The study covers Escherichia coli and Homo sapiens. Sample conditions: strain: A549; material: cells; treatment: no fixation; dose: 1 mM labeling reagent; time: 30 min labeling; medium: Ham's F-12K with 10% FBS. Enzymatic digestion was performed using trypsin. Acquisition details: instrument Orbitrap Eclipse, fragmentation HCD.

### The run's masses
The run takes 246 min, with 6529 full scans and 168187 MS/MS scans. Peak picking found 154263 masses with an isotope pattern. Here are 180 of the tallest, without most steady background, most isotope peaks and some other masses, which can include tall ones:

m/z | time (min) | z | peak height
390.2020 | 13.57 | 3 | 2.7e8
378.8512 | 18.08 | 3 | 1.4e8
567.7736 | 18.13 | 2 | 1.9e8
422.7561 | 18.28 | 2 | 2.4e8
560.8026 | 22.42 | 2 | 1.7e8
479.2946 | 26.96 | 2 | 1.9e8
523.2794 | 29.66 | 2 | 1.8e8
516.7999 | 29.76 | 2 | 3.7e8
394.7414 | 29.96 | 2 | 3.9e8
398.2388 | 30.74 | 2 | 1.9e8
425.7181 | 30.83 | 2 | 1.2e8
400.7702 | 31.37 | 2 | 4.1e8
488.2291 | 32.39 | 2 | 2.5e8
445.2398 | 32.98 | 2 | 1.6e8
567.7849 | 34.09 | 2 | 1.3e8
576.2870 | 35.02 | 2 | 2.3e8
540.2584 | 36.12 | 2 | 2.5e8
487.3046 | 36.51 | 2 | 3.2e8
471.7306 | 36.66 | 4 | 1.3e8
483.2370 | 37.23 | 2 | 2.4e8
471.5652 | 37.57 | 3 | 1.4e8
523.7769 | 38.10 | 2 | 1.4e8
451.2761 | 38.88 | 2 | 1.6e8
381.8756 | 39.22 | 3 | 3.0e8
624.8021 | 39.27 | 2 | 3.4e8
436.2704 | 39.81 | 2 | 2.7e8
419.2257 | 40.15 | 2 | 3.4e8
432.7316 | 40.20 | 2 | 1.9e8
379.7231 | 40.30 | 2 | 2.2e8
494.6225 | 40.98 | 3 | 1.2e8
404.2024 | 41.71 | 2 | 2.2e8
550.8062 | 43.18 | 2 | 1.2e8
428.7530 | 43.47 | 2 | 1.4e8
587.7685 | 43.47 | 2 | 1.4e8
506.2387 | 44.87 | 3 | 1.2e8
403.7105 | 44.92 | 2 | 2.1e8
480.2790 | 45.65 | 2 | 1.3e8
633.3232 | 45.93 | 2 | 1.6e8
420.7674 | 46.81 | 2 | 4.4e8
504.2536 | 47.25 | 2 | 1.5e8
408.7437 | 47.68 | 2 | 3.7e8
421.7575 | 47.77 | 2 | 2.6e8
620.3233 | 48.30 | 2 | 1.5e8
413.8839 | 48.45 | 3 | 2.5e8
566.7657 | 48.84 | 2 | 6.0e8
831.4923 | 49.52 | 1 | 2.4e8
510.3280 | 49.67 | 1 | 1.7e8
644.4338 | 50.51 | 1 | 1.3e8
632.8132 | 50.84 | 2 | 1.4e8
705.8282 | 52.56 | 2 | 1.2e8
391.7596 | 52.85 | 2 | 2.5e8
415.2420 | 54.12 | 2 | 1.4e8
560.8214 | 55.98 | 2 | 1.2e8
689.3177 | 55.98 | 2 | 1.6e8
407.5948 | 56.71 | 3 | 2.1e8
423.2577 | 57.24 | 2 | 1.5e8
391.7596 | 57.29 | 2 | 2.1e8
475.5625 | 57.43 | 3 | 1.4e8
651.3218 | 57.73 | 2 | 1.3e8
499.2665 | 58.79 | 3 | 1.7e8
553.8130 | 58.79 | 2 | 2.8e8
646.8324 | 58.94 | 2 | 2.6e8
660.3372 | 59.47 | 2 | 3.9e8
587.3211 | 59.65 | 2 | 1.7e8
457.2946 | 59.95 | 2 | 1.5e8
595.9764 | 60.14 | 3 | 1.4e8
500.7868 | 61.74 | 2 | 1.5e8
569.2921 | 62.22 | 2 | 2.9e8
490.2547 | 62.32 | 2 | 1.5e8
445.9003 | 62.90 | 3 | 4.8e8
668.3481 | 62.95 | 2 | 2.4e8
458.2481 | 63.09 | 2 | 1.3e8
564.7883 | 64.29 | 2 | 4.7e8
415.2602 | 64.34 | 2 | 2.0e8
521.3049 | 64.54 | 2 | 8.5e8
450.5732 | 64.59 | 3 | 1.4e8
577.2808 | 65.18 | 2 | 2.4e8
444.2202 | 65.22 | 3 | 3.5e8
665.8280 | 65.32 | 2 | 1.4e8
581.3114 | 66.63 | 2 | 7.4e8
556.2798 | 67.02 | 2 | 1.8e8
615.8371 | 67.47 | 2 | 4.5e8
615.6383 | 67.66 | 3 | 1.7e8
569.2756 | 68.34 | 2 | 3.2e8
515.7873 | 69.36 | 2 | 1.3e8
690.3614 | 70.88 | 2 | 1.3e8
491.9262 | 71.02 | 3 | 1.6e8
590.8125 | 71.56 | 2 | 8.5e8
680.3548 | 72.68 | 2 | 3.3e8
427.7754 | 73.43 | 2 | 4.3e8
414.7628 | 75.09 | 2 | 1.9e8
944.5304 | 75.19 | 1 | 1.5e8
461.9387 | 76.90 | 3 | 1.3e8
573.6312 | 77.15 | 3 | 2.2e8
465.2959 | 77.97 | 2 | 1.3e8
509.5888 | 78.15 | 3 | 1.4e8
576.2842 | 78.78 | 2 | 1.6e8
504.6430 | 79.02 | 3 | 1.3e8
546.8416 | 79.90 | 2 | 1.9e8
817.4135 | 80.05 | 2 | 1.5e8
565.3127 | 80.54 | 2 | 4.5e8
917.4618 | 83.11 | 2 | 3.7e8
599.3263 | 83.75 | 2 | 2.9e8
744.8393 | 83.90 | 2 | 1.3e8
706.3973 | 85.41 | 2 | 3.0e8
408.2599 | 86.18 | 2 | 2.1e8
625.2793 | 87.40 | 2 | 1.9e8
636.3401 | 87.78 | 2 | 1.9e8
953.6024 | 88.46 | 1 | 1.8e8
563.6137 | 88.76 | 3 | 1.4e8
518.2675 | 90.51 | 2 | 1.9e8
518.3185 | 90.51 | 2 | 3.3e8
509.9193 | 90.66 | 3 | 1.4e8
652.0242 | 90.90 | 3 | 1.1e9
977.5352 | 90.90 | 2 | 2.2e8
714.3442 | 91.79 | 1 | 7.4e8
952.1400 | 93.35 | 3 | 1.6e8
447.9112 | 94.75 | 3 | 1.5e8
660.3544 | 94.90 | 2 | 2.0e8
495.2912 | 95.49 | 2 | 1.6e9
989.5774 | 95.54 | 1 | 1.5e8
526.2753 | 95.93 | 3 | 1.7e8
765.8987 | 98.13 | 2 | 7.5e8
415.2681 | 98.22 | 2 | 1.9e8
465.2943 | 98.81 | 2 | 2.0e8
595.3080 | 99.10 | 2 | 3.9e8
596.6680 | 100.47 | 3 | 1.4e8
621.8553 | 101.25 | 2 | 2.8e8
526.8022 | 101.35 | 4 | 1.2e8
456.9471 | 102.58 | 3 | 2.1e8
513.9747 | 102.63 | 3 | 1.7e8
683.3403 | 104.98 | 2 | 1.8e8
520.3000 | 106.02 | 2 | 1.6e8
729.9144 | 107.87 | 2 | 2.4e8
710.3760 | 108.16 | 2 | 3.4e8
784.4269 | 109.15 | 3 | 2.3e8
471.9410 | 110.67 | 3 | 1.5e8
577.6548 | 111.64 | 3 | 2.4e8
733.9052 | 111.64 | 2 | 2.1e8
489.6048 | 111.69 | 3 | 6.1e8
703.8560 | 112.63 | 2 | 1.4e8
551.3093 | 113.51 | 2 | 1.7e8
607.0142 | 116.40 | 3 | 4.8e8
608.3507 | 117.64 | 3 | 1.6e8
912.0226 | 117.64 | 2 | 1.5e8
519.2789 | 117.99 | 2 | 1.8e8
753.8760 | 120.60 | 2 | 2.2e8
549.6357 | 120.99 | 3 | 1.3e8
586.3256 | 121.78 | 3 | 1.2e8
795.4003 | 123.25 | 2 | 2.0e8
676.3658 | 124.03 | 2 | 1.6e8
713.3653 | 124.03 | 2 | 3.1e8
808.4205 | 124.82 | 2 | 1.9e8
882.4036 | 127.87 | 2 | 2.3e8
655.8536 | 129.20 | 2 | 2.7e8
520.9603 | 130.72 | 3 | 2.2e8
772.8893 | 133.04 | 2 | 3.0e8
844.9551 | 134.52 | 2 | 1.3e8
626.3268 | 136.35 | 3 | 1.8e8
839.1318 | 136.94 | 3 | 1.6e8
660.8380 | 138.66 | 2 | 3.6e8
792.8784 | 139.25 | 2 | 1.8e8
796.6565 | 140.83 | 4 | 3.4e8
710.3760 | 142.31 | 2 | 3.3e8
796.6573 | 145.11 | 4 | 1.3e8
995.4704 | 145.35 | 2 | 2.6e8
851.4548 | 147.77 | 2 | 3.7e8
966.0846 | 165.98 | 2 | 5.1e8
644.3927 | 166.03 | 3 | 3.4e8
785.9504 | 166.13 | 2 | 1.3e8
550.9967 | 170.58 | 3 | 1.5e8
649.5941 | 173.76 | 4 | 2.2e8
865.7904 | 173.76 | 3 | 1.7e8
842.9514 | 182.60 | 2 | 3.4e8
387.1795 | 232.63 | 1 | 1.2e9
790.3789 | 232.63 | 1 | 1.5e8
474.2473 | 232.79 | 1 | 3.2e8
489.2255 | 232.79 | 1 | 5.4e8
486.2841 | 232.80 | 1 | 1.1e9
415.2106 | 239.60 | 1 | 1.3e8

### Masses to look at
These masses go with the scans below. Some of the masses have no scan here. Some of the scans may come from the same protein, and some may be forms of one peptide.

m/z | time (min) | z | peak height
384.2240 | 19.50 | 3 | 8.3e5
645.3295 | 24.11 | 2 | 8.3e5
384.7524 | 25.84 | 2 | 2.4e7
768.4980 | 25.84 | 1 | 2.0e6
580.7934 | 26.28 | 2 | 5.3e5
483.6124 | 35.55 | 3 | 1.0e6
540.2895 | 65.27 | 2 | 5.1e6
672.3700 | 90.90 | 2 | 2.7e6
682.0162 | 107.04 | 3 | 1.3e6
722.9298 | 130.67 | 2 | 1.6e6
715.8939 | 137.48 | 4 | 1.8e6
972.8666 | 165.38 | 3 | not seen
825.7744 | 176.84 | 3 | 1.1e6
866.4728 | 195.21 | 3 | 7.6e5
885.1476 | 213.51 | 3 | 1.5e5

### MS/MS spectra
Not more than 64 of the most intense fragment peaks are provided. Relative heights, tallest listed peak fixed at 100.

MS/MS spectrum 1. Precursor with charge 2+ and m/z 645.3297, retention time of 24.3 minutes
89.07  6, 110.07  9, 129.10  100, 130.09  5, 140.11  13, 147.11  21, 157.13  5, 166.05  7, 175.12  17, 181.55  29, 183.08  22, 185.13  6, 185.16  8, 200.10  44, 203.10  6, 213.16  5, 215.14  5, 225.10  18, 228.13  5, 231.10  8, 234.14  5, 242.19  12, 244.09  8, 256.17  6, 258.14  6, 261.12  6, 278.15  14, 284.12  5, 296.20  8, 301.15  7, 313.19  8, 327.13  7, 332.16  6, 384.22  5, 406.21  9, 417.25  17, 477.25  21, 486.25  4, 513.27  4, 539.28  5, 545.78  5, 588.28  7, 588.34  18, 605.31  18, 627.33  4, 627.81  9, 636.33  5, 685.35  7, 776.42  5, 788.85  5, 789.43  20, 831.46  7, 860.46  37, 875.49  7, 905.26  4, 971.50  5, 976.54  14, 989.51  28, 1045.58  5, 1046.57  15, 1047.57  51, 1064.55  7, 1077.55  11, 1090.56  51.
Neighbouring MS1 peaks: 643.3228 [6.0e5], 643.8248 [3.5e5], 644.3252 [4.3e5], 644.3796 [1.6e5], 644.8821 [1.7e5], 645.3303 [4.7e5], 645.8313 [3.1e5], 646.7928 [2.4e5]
ID: AQTEAK(+56.03)QAQMK (prob. 90%)
Fragment annotation: y1-H2O 129.10, y1-NH3 130.09, y1 147.11, b2-NH3 183.08, b2 200.10, y2 278.15, b3-NH3 284.12, b3 301.15, int. AK(+56.03)Q 384.22, y3 406.21, y4 477.25, y8-H2O++ 486.25, int. EAK(+56.03)Q 513.27, y9++ 545.78, y5-NH3 588.28, y5 605.31, prec-H2O++ 636.33, b6 685.35, y6 789.43, y7 860.46, y8-H2O 971.50, y8 989.51, y9 1090.56

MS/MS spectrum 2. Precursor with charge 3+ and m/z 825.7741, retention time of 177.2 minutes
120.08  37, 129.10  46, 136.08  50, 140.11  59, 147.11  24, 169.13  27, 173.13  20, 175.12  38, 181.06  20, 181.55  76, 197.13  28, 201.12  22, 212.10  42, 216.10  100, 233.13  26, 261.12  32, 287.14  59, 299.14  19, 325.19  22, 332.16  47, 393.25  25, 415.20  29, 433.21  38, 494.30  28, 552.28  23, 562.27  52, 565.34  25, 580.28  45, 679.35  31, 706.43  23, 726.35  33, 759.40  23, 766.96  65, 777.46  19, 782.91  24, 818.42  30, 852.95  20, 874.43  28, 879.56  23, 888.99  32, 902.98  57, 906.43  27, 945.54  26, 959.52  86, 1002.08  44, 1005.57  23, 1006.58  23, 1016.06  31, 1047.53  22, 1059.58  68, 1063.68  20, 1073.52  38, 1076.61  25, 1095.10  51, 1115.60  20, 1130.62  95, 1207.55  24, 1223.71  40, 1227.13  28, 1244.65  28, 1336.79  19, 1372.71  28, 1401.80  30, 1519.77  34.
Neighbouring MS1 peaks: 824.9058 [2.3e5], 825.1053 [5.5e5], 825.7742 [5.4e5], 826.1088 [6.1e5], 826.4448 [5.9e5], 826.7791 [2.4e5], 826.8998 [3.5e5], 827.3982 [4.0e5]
ID: SQAASILTK(+56.03)FQELKDVQDELR (prob. 80%)
Fragment annotation: F immonium 120.08, y1 175.12, b2 216.10, b3 287.14, y6 759.40, y7 874.43, y14++ 902.98, y15++ 959.52, y16++ 1016.06, y17++ 1059.58, y18++ 1095.10, y9 1115.60, y19++ 1130.62, y10 1244.65, y11 1372.71, y12 1519.77

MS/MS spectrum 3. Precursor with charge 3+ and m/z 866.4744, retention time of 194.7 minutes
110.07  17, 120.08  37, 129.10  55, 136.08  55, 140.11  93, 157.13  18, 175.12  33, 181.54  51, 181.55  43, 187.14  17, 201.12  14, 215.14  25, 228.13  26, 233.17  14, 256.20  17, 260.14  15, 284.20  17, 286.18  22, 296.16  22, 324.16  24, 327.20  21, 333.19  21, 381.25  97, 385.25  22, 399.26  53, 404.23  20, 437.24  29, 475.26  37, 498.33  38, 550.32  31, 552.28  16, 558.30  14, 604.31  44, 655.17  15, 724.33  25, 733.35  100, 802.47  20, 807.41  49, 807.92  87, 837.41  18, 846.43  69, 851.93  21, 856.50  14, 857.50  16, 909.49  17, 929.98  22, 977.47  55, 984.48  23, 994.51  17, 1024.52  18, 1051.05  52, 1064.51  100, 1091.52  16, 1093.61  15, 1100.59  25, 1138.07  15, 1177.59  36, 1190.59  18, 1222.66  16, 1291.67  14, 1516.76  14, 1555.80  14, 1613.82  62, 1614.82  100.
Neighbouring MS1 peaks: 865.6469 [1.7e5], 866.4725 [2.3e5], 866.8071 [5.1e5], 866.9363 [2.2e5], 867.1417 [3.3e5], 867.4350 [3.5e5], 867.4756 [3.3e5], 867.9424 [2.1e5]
ID: ITK(+56.03)VLNMKPPEILSMIEEAAGTR (prob. 90%)
Fragment annotation: y1 175.12, a2 187.14, int. LS 201.12, b2 215.14, int. LN 228.13, int. K(+56.03)V-CO 256.20, int. MK 260.14, int. K(+56.03)V 284.20, int. TK(+56.03) 286.18, int. PPE 324.16, int. VLN 327.20, y3 333.19, b3-H2O 381.25, int. TK(+56.03)V 385.25, b3 399.26, y4 404.23, int. PPEI 437.24, y5 475.26, b4 498.33, int. PPEIL 550.32, y6 604.31, y7 733.35, y15++ 807.41, y15++ iso1 807.92, y8 846.43, b7 856.50, y9 977.47, y10 1064.51, y11 1177.59, y14 1516.76, y15 1613.82, y15 iso1 1614.82

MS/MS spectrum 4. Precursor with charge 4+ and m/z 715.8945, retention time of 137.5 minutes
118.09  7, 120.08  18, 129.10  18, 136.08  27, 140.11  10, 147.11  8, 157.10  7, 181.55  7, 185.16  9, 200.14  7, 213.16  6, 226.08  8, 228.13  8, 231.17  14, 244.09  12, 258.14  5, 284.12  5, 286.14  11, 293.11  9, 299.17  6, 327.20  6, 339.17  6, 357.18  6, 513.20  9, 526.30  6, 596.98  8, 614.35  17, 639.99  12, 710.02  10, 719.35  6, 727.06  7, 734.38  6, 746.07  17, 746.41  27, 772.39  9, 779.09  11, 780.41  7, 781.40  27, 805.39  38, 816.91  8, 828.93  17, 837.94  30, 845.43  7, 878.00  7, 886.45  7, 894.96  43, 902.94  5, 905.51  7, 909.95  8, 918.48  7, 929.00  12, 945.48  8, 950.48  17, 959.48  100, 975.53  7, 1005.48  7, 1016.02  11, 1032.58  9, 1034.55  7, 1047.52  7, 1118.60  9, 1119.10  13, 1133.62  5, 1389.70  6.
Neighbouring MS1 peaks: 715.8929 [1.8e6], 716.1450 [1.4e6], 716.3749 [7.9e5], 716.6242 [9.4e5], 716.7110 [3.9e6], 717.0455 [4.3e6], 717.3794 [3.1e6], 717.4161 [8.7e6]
ID: VAQNLVGPDNVHVALSLVEYKPELQK (prob. 90%)
Fragment annotation: y1-H2O 129.10, Y immonium 136.08, y1 147.11, y2-NH3 258.14, b3 299.17, b5 526.30, y5 614.35, y19+++ 727.06, y20+++ 746.07, y20+++ iso1 746.41, y21+++ 779.09, y7 905.51, y8 1034.55, y20++ 1118.60, y20++ iso1 1119.10, y9 1133.62

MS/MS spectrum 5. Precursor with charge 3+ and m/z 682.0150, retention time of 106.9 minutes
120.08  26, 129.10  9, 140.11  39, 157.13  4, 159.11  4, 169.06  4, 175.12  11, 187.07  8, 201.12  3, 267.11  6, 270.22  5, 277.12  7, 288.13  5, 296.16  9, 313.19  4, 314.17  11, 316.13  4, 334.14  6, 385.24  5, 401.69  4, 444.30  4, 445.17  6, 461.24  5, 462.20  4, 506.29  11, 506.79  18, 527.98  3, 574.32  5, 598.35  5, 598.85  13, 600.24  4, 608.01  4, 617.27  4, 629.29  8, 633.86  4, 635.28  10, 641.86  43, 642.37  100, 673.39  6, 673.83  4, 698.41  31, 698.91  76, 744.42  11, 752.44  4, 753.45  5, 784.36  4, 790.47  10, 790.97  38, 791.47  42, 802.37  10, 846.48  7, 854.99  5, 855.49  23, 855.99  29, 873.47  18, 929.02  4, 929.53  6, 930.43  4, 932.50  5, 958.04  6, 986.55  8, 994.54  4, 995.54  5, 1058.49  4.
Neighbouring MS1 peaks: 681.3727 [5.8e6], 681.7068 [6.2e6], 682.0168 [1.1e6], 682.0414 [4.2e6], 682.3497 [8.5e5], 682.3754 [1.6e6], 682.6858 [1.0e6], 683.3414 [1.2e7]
ID: EHTSYK(+56.03)QQLEAVNEAIK (prob. 40%)
Fragment annotation: y1-H2O 129.10, b2 267.11, b6++ 401.69, y5 574.32, b5-H2O 600.24, y6 673.39, y7 744.42, b6-H2O 784.36, b6 802.37, y8 873.47, b7 930.43, y9 986.55, b8 1058.49

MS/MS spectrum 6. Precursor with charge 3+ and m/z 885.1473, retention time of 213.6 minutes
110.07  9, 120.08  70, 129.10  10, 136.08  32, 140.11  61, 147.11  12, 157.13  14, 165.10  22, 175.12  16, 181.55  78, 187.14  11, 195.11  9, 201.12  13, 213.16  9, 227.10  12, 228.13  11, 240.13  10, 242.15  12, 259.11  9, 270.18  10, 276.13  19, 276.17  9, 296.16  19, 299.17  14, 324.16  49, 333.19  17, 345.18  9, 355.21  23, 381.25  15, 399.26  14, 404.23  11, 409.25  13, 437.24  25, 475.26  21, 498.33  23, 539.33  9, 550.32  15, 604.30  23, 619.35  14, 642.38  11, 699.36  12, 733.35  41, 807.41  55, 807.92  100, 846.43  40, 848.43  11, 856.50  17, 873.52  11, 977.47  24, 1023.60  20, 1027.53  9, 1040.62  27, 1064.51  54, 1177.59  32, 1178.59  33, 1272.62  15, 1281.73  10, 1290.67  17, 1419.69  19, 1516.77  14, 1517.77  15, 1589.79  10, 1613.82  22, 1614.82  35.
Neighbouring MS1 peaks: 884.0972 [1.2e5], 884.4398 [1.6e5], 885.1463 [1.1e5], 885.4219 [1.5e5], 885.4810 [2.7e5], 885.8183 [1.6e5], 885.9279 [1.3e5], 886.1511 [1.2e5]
Relative to scan 3, this peptide measures about 56.02 Da heavier. Recurring here: scan 3's y7, y8, y9, y10, y11, y14, y15 and y15++.
ID: ITK(+56.03)VLNMK(+56.03)PPEILSMIEEAAGTR (prob. 90%)
Fragment annotation: y1 175.12, a2 187.14, y2 276.17, int. PPE 324.16, y3 333.19, b3-H2O 381.25, b3 399.26, y4 404.23, int. PPEI 437.24, y5 475.26, b4 498.33, int. PPEIL 550.32, y6 604.30, y7 733.35, y15++ 807.41, y15++ iso1 807.92, y8 846.43, b7 856.50, y9 977.47, b8-NH3 1023.60, b8 1040.62, y10 1064.51, y11 1177.59, y11 iso1 1178.59, y12 1290.67, y14 1516.77, y14 iso1 1517.77, y15 1613.82, y15 iso1 1614.82

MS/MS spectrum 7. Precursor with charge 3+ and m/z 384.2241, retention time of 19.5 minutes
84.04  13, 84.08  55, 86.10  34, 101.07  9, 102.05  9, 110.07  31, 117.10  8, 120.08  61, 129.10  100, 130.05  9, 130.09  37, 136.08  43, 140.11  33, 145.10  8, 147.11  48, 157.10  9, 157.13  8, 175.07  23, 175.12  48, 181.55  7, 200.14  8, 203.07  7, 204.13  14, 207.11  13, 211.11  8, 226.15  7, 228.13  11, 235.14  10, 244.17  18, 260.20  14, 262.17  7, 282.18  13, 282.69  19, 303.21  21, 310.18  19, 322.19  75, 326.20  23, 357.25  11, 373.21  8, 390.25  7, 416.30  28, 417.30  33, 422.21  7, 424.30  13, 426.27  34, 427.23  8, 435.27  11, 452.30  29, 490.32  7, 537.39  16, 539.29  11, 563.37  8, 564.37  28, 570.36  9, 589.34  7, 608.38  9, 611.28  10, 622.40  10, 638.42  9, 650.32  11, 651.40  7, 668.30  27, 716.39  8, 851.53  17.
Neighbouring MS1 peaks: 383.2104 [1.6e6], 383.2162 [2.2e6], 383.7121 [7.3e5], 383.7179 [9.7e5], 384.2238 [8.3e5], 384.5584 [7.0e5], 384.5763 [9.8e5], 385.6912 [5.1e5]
ID: LK(+56.03)HAQQELK (prob. 60%)
Fragment annotation: E-H2O immonium 84.04, K-NH3 immonium 84.08, L/I immonium 86.10, Q immonium 101.07, E immonium 102.05, H immonium 110.07, y1-H2O 129.10, y1-NH3 130.09, y1 147.11, y2 260.20, y7++ 427.23, b3 435.27, y6 716.39

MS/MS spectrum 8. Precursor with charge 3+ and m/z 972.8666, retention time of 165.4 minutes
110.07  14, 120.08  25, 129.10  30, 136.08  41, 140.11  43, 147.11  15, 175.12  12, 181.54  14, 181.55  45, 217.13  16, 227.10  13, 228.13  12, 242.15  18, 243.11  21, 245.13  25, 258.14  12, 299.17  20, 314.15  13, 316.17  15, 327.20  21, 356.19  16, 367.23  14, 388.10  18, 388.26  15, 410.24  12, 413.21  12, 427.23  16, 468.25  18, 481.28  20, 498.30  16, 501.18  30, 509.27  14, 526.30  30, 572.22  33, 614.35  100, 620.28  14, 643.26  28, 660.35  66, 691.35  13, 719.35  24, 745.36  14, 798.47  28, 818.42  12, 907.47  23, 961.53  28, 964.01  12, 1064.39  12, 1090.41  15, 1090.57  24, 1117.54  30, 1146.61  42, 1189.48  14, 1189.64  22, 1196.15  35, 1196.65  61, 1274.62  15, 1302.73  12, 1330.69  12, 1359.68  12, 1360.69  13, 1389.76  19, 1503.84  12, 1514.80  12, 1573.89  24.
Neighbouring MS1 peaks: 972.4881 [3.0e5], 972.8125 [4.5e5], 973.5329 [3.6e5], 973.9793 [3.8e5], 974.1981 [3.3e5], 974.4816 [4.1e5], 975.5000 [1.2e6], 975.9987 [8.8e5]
Compared with scan 4, this peptide measures about 56.03 Da heavier. Shared peaks include that scan's b3, b5, y1 and y5. Shifted by that mass, divided by the ion's charge: that scan's y7 to 961.53, y8 to 1090.57, y9 to 1189.64, y20++ to 1146.61.
ID: VAQNLVGPDNVHVALSLVEYK(+56.03)PELQK (prob. 90%)
Fragment annotation: H immonium 110.07, y1-H2O 129.10, Y immonium 136.08, y1 147.11, y2-NH3 258.14, b3 299.17, int. AQN 314.15, int. NLV 327.20, int. QNL 356.19, int. LVGP 367.23, y3 388.26, b4 413.21, int. AQNL 427.23, int. PELQ 468.25, y7++ 481.28, a5 498.30, b5-NH3 509.27, b5 526.30, y5 614.35, y6 798.47, y7 961.53, y8 1090.57, y20++ 1146.61, y9 1189.64, y21++ 1196.15, y21++ iso1 1196.65, y10 1302.73, y11 1389.76, y13 1573.89

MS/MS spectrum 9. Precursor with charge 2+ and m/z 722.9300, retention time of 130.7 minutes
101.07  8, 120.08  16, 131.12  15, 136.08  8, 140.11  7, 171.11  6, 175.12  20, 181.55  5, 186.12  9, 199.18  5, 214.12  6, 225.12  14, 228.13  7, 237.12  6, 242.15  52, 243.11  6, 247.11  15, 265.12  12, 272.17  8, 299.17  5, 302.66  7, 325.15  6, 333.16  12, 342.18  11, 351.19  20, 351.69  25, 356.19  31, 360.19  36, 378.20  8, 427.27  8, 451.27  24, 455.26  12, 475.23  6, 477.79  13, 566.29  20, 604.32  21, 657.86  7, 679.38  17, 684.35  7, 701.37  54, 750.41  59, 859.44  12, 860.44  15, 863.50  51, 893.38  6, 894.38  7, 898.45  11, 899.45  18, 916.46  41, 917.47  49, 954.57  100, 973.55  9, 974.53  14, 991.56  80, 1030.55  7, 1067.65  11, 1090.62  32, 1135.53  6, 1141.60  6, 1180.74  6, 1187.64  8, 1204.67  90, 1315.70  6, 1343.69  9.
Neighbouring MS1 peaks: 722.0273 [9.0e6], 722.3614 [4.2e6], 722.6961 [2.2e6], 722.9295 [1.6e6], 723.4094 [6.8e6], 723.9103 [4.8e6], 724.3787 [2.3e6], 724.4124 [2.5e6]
ID: YTIIPLNK(+56.03)ISAR (prob. 40%)
Fragment annotation: Y immonium 136.08, y1 175.12, a2 237.12, b2-H2O 247.11, b2 265.12, b3-H2O 360.19, b3 378.20, y8++ 477.79, y8 954.57, y9 1067.65, y10 1180.74

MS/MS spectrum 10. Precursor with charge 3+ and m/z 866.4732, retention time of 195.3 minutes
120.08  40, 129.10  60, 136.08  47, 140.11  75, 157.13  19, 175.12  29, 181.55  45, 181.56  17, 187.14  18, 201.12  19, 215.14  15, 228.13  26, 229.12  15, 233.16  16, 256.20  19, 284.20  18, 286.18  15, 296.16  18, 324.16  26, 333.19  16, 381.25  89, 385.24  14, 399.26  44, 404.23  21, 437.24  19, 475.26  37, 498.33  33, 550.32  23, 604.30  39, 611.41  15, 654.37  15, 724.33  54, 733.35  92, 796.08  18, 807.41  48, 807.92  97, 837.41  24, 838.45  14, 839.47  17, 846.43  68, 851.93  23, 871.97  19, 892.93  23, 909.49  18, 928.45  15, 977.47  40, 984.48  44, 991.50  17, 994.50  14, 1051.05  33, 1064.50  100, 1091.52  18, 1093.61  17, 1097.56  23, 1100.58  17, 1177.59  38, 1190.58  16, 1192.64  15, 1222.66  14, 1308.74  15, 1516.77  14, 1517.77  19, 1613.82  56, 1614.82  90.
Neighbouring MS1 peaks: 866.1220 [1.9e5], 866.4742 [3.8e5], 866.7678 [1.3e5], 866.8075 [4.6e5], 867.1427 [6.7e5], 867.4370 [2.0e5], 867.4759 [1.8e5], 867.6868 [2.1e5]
Same precursor as scan 3. Recurring here: that scan's y7, y8, y9, y10, y11, y14, y15 and y15++.
ID: ITK(+56.03)VLNMKPPEILSMIEEAAGTR (prob. 90%)
Fragment annotation: y1 175.12, a2 187.14, int. LS 201.12, b2 215.14, int. LN 228.13, int. K(+56.03)V-CO 256.20, int. K(+56.03)V 284.20, int. TK(+56.03) 286.18, int. PPE 324.16, y3 333.19, b3-H2O 381.25, int. TK(+56.03)V 385.24, b3 399.26, y4 404.23, int. PPEI 437.24, y5 475.26, b4 498.33, int. PPEIL 550.32, y6 604.30, b5 611.41, b11++ 654.37, y7 733.35, y15++ 807.41, b7-NH3 839.47, y8 846.43, y9 977.47, y10 1064.50, y11 1177.59, y14 1516.77, y14 iso1 1517.77, y15 1613.82, y15 iso1 1614.82

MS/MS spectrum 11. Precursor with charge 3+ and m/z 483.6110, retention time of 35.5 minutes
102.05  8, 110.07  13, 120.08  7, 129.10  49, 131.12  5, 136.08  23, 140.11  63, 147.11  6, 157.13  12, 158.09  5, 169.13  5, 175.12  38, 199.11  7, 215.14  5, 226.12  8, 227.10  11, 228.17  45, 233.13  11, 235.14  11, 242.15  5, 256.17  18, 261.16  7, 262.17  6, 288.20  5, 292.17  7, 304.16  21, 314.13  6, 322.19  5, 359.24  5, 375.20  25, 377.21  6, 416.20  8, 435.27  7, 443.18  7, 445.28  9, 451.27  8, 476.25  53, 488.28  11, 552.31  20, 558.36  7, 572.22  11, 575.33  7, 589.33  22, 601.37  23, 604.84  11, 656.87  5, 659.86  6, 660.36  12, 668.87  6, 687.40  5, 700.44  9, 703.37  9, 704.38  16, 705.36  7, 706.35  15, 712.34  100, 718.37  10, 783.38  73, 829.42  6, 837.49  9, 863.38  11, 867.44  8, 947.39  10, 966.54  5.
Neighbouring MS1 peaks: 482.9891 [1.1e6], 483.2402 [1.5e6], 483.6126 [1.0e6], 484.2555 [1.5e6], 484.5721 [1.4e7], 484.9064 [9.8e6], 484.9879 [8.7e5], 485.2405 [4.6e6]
ID: LK(+56.03)HAQQELK(+56.03)NK (prob. 35%)
Fragment annotation: E immonium 102.05, H immonium 110.07, y1-H2O 129.10, y1 147.11, y2 261.16, b3 435.27, y3 445.28, y4 558.36, y10-NH3++ 659.86, y5 687.40

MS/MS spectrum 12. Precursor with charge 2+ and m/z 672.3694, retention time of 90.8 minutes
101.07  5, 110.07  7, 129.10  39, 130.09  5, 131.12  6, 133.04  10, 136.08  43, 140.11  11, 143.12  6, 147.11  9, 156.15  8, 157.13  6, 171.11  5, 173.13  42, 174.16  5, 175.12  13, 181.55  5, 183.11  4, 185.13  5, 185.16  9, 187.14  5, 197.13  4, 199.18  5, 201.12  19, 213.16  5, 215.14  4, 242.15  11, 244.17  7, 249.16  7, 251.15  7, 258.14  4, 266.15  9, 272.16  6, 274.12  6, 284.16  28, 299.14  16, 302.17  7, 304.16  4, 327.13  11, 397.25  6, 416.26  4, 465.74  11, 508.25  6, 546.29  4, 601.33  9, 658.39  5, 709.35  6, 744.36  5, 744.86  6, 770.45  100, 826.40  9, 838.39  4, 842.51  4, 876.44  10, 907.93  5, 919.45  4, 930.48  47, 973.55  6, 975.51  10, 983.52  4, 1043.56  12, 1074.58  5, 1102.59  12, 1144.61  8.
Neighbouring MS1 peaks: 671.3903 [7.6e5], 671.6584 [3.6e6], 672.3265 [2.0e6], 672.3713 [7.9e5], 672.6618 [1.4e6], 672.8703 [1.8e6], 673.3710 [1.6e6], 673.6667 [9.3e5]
ID: LQEMK(+56.03)EK(+56.03)LGR (prob. 35%)
Fragment annotation: Q immonium 101.07, y1 175.12, b2 242.15, y5 658.39, y6 842.51, y7 973.55, y8 1102.59

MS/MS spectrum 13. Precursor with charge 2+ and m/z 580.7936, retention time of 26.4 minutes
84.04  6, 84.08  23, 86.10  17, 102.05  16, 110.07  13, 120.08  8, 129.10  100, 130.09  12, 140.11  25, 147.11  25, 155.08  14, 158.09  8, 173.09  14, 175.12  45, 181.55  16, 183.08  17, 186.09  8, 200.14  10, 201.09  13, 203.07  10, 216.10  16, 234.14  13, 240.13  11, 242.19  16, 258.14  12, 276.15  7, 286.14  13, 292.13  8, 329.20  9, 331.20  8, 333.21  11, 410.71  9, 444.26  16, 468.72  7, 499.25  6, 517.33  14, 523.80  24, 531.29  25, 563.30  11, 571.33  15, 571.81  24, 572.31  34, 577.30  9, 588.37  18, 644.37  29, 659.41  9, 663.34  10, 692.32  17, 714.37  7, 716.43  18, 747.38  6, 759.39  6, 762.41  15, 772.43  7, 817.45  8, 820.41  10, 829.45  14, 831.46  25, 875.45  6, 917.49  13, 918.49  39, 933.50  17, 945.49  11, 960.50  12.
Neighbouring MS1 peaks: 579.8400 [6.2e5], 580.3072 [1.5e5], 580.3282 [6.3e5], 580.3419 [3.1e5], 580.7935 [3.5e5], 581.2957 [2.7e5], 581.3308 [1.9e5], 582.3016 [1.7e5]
ID: EAEDGAAK(+56.03)VSK (prob. 90%)
Fragment annotation: E-H2O immonium 84.04, K-NH3 immonium 84.08, a1 102.05, y1-H2O 129.10, y1-NH3 130.09, y1 147.11, a2 173.09, b2-H2O 183.08, b2 201.09, y2 234.14, y3 333.21, y4 517.33, y5 588.37, y6 659.41, y7 716.43, y8 831.46, y9 960.50

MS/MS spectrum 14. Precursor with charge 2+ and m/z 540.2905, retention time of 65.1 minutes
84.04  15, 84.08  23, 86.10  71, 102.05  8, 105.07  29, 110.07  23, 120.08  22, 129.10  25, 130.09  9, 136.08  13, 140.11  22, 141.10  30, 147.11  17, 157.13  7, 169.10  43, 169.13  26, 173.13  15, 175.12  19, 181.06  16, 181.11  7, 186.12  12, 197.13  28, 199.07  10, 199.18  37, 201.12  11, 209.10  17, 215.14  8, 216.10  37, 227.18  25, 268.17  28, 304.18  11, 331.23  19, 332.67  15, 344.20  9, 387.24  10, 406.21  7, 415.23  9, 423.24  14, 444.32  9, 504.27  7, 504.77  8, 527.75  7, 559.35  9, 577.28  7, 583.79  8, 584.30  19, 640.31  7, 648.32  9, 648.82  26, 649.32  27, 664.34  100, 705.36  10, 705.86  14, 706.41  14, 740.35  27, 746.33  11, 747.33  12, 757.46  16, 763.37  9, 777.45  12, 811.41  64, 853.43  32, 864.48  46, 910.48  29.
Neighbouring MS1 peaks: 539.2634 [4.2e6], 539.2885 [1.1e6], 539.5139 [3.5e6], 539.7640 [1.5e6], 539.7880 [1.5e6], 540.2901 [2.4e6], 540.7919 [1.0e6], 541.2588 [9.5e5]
ID: SQSAFDLK(+56.03)K (prob. 90%)
Fragment annotation: Q-NH3 immonium 84.04, K-NH3 immonium 84.08, L/I immonium 86.10, F immonium 120.08, y1-H2O 129.10, y1-NH3 130.09, y1 147.11, b2-NH3 199.07, b2 216.10, y2 331.23, y3 444.32, y4 559.35, y5 706.41, y6 777.45, y7 864.48

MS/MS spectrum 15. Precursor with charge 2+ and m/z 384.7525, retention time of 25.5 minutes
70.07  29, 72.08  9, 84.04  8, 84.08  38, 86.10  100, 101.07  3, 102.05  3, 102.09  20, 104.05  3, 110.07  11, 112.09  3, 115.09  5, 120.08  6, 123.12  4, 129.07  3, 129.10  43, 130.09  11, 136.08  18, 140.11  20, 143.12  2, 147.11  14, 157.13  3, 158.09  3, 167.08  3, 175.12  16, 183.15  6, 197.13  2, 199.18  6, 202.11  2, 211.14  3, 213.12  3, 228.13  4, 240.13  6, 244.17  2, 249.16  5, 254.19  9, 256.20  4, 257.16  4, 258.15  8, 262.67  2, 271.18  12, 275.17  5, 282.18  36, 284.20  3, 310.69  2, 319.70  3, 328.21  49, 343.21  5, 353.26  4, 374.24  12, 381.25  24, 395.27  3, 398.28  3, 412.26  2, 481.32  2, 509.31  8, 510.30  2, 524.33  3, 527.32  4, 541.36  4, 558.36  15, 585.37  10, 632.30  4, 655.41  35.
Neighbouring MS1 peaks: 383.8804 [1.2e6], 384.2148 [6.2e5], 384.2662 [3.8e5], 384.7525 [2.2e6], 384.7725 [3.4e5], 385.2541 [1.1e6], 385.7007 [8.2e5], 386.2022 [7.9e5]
ID: LPAVIQK (prob. 98%)
Fragment annotation: P immonium 70.07, V immonium 72.08, Q-NH3 immonium 84.04, K-NH3 immonium 84.08, L/I immonium 86.10, Q immonium 101.07, y1-H2O 129.10, y1-NH3 130.09, y1 147.11, a2 183.15, b2 211.14, y4++ 244.17, a3 254.19, y2-H2O 257.16, y2-NH3 258.15, y2 275.17, b3 282.18, int. AVI 284.20, y6-NH3++ 319.70, y6++ 328.21, a4 353.26, b4 381.25, int. AVIQ 412.26, int. PAVIQ 509.31, y5 558.36, y6 655.41

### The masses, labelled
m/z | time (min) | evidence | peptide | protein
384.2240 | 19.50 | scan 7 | LK(+56.03)HAQQELK (uncertain) | SMC2, if the peptide is right
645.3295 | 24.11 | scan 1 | AQTEAK(+56.03)QAQMK | SMC2
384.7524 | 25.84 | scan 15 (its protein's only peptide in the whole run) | LPAVIQK | alpA (rests on one peptide)
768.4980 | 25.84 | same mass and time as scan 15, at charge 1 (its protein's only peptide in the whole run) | LPAVIQK | alpA (rests on one peptide)
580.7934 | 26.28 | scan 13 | EAEDGAAK(+56.03)VSK | SMC2
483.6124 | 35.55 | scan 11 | LK(+56.03)HAQQELK(+56.03)NK (only a guess) | SMC2, if the peptide is right
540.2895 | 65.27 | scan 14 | SQSAFDLK(+56.03)K | SMC2
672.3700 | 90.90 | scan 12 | LQEMK(+56.03)EK(+56.03)LGR (only a guess) | SMC2, if the peptide is right
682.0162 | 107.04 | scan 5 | EHTSYK(+56.03)QQLEAVNEAIK (only a guess) | SMC2, if the peptide is right
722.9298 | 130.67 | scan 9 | YTIIPLNK(+56.03)ISAR (only a guess) | SMC2, if the peptide is right
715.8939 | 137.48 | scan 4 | VAQNLVGPDNVHVALSLVEYKPELQK | SMC2
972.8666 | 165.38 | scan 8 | VAQNLVGPDNVHVALSLVEYK(+56.03)PELQK | SMC2
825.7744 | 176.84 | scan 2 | SQAASILTK(+56.03)FQELKDVQDELR (uncertain) | SMC2, if the peptide is right
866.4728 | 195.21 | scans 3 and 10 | ITK(+56.03)VLNMKPPEILSMIEEAAGTR | SMC2
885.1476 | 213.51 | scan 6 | ITK(+56.03)VLNMK(+56.03)PPEILSMIEEAAGTR | SMC2

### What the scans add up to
- Scans 1, 3, 4, 6, 8, 10, 13 and 14: 5 peptides of Structural maintenance of chromosomes protein 2 (SMC2, O95347). These scans cover residues 150-172, 313-321, 412-422, 593-618 and 923-933 of its 1197 residues. Scans 2, 5, 7, 9, 11 and 12 may belong here too.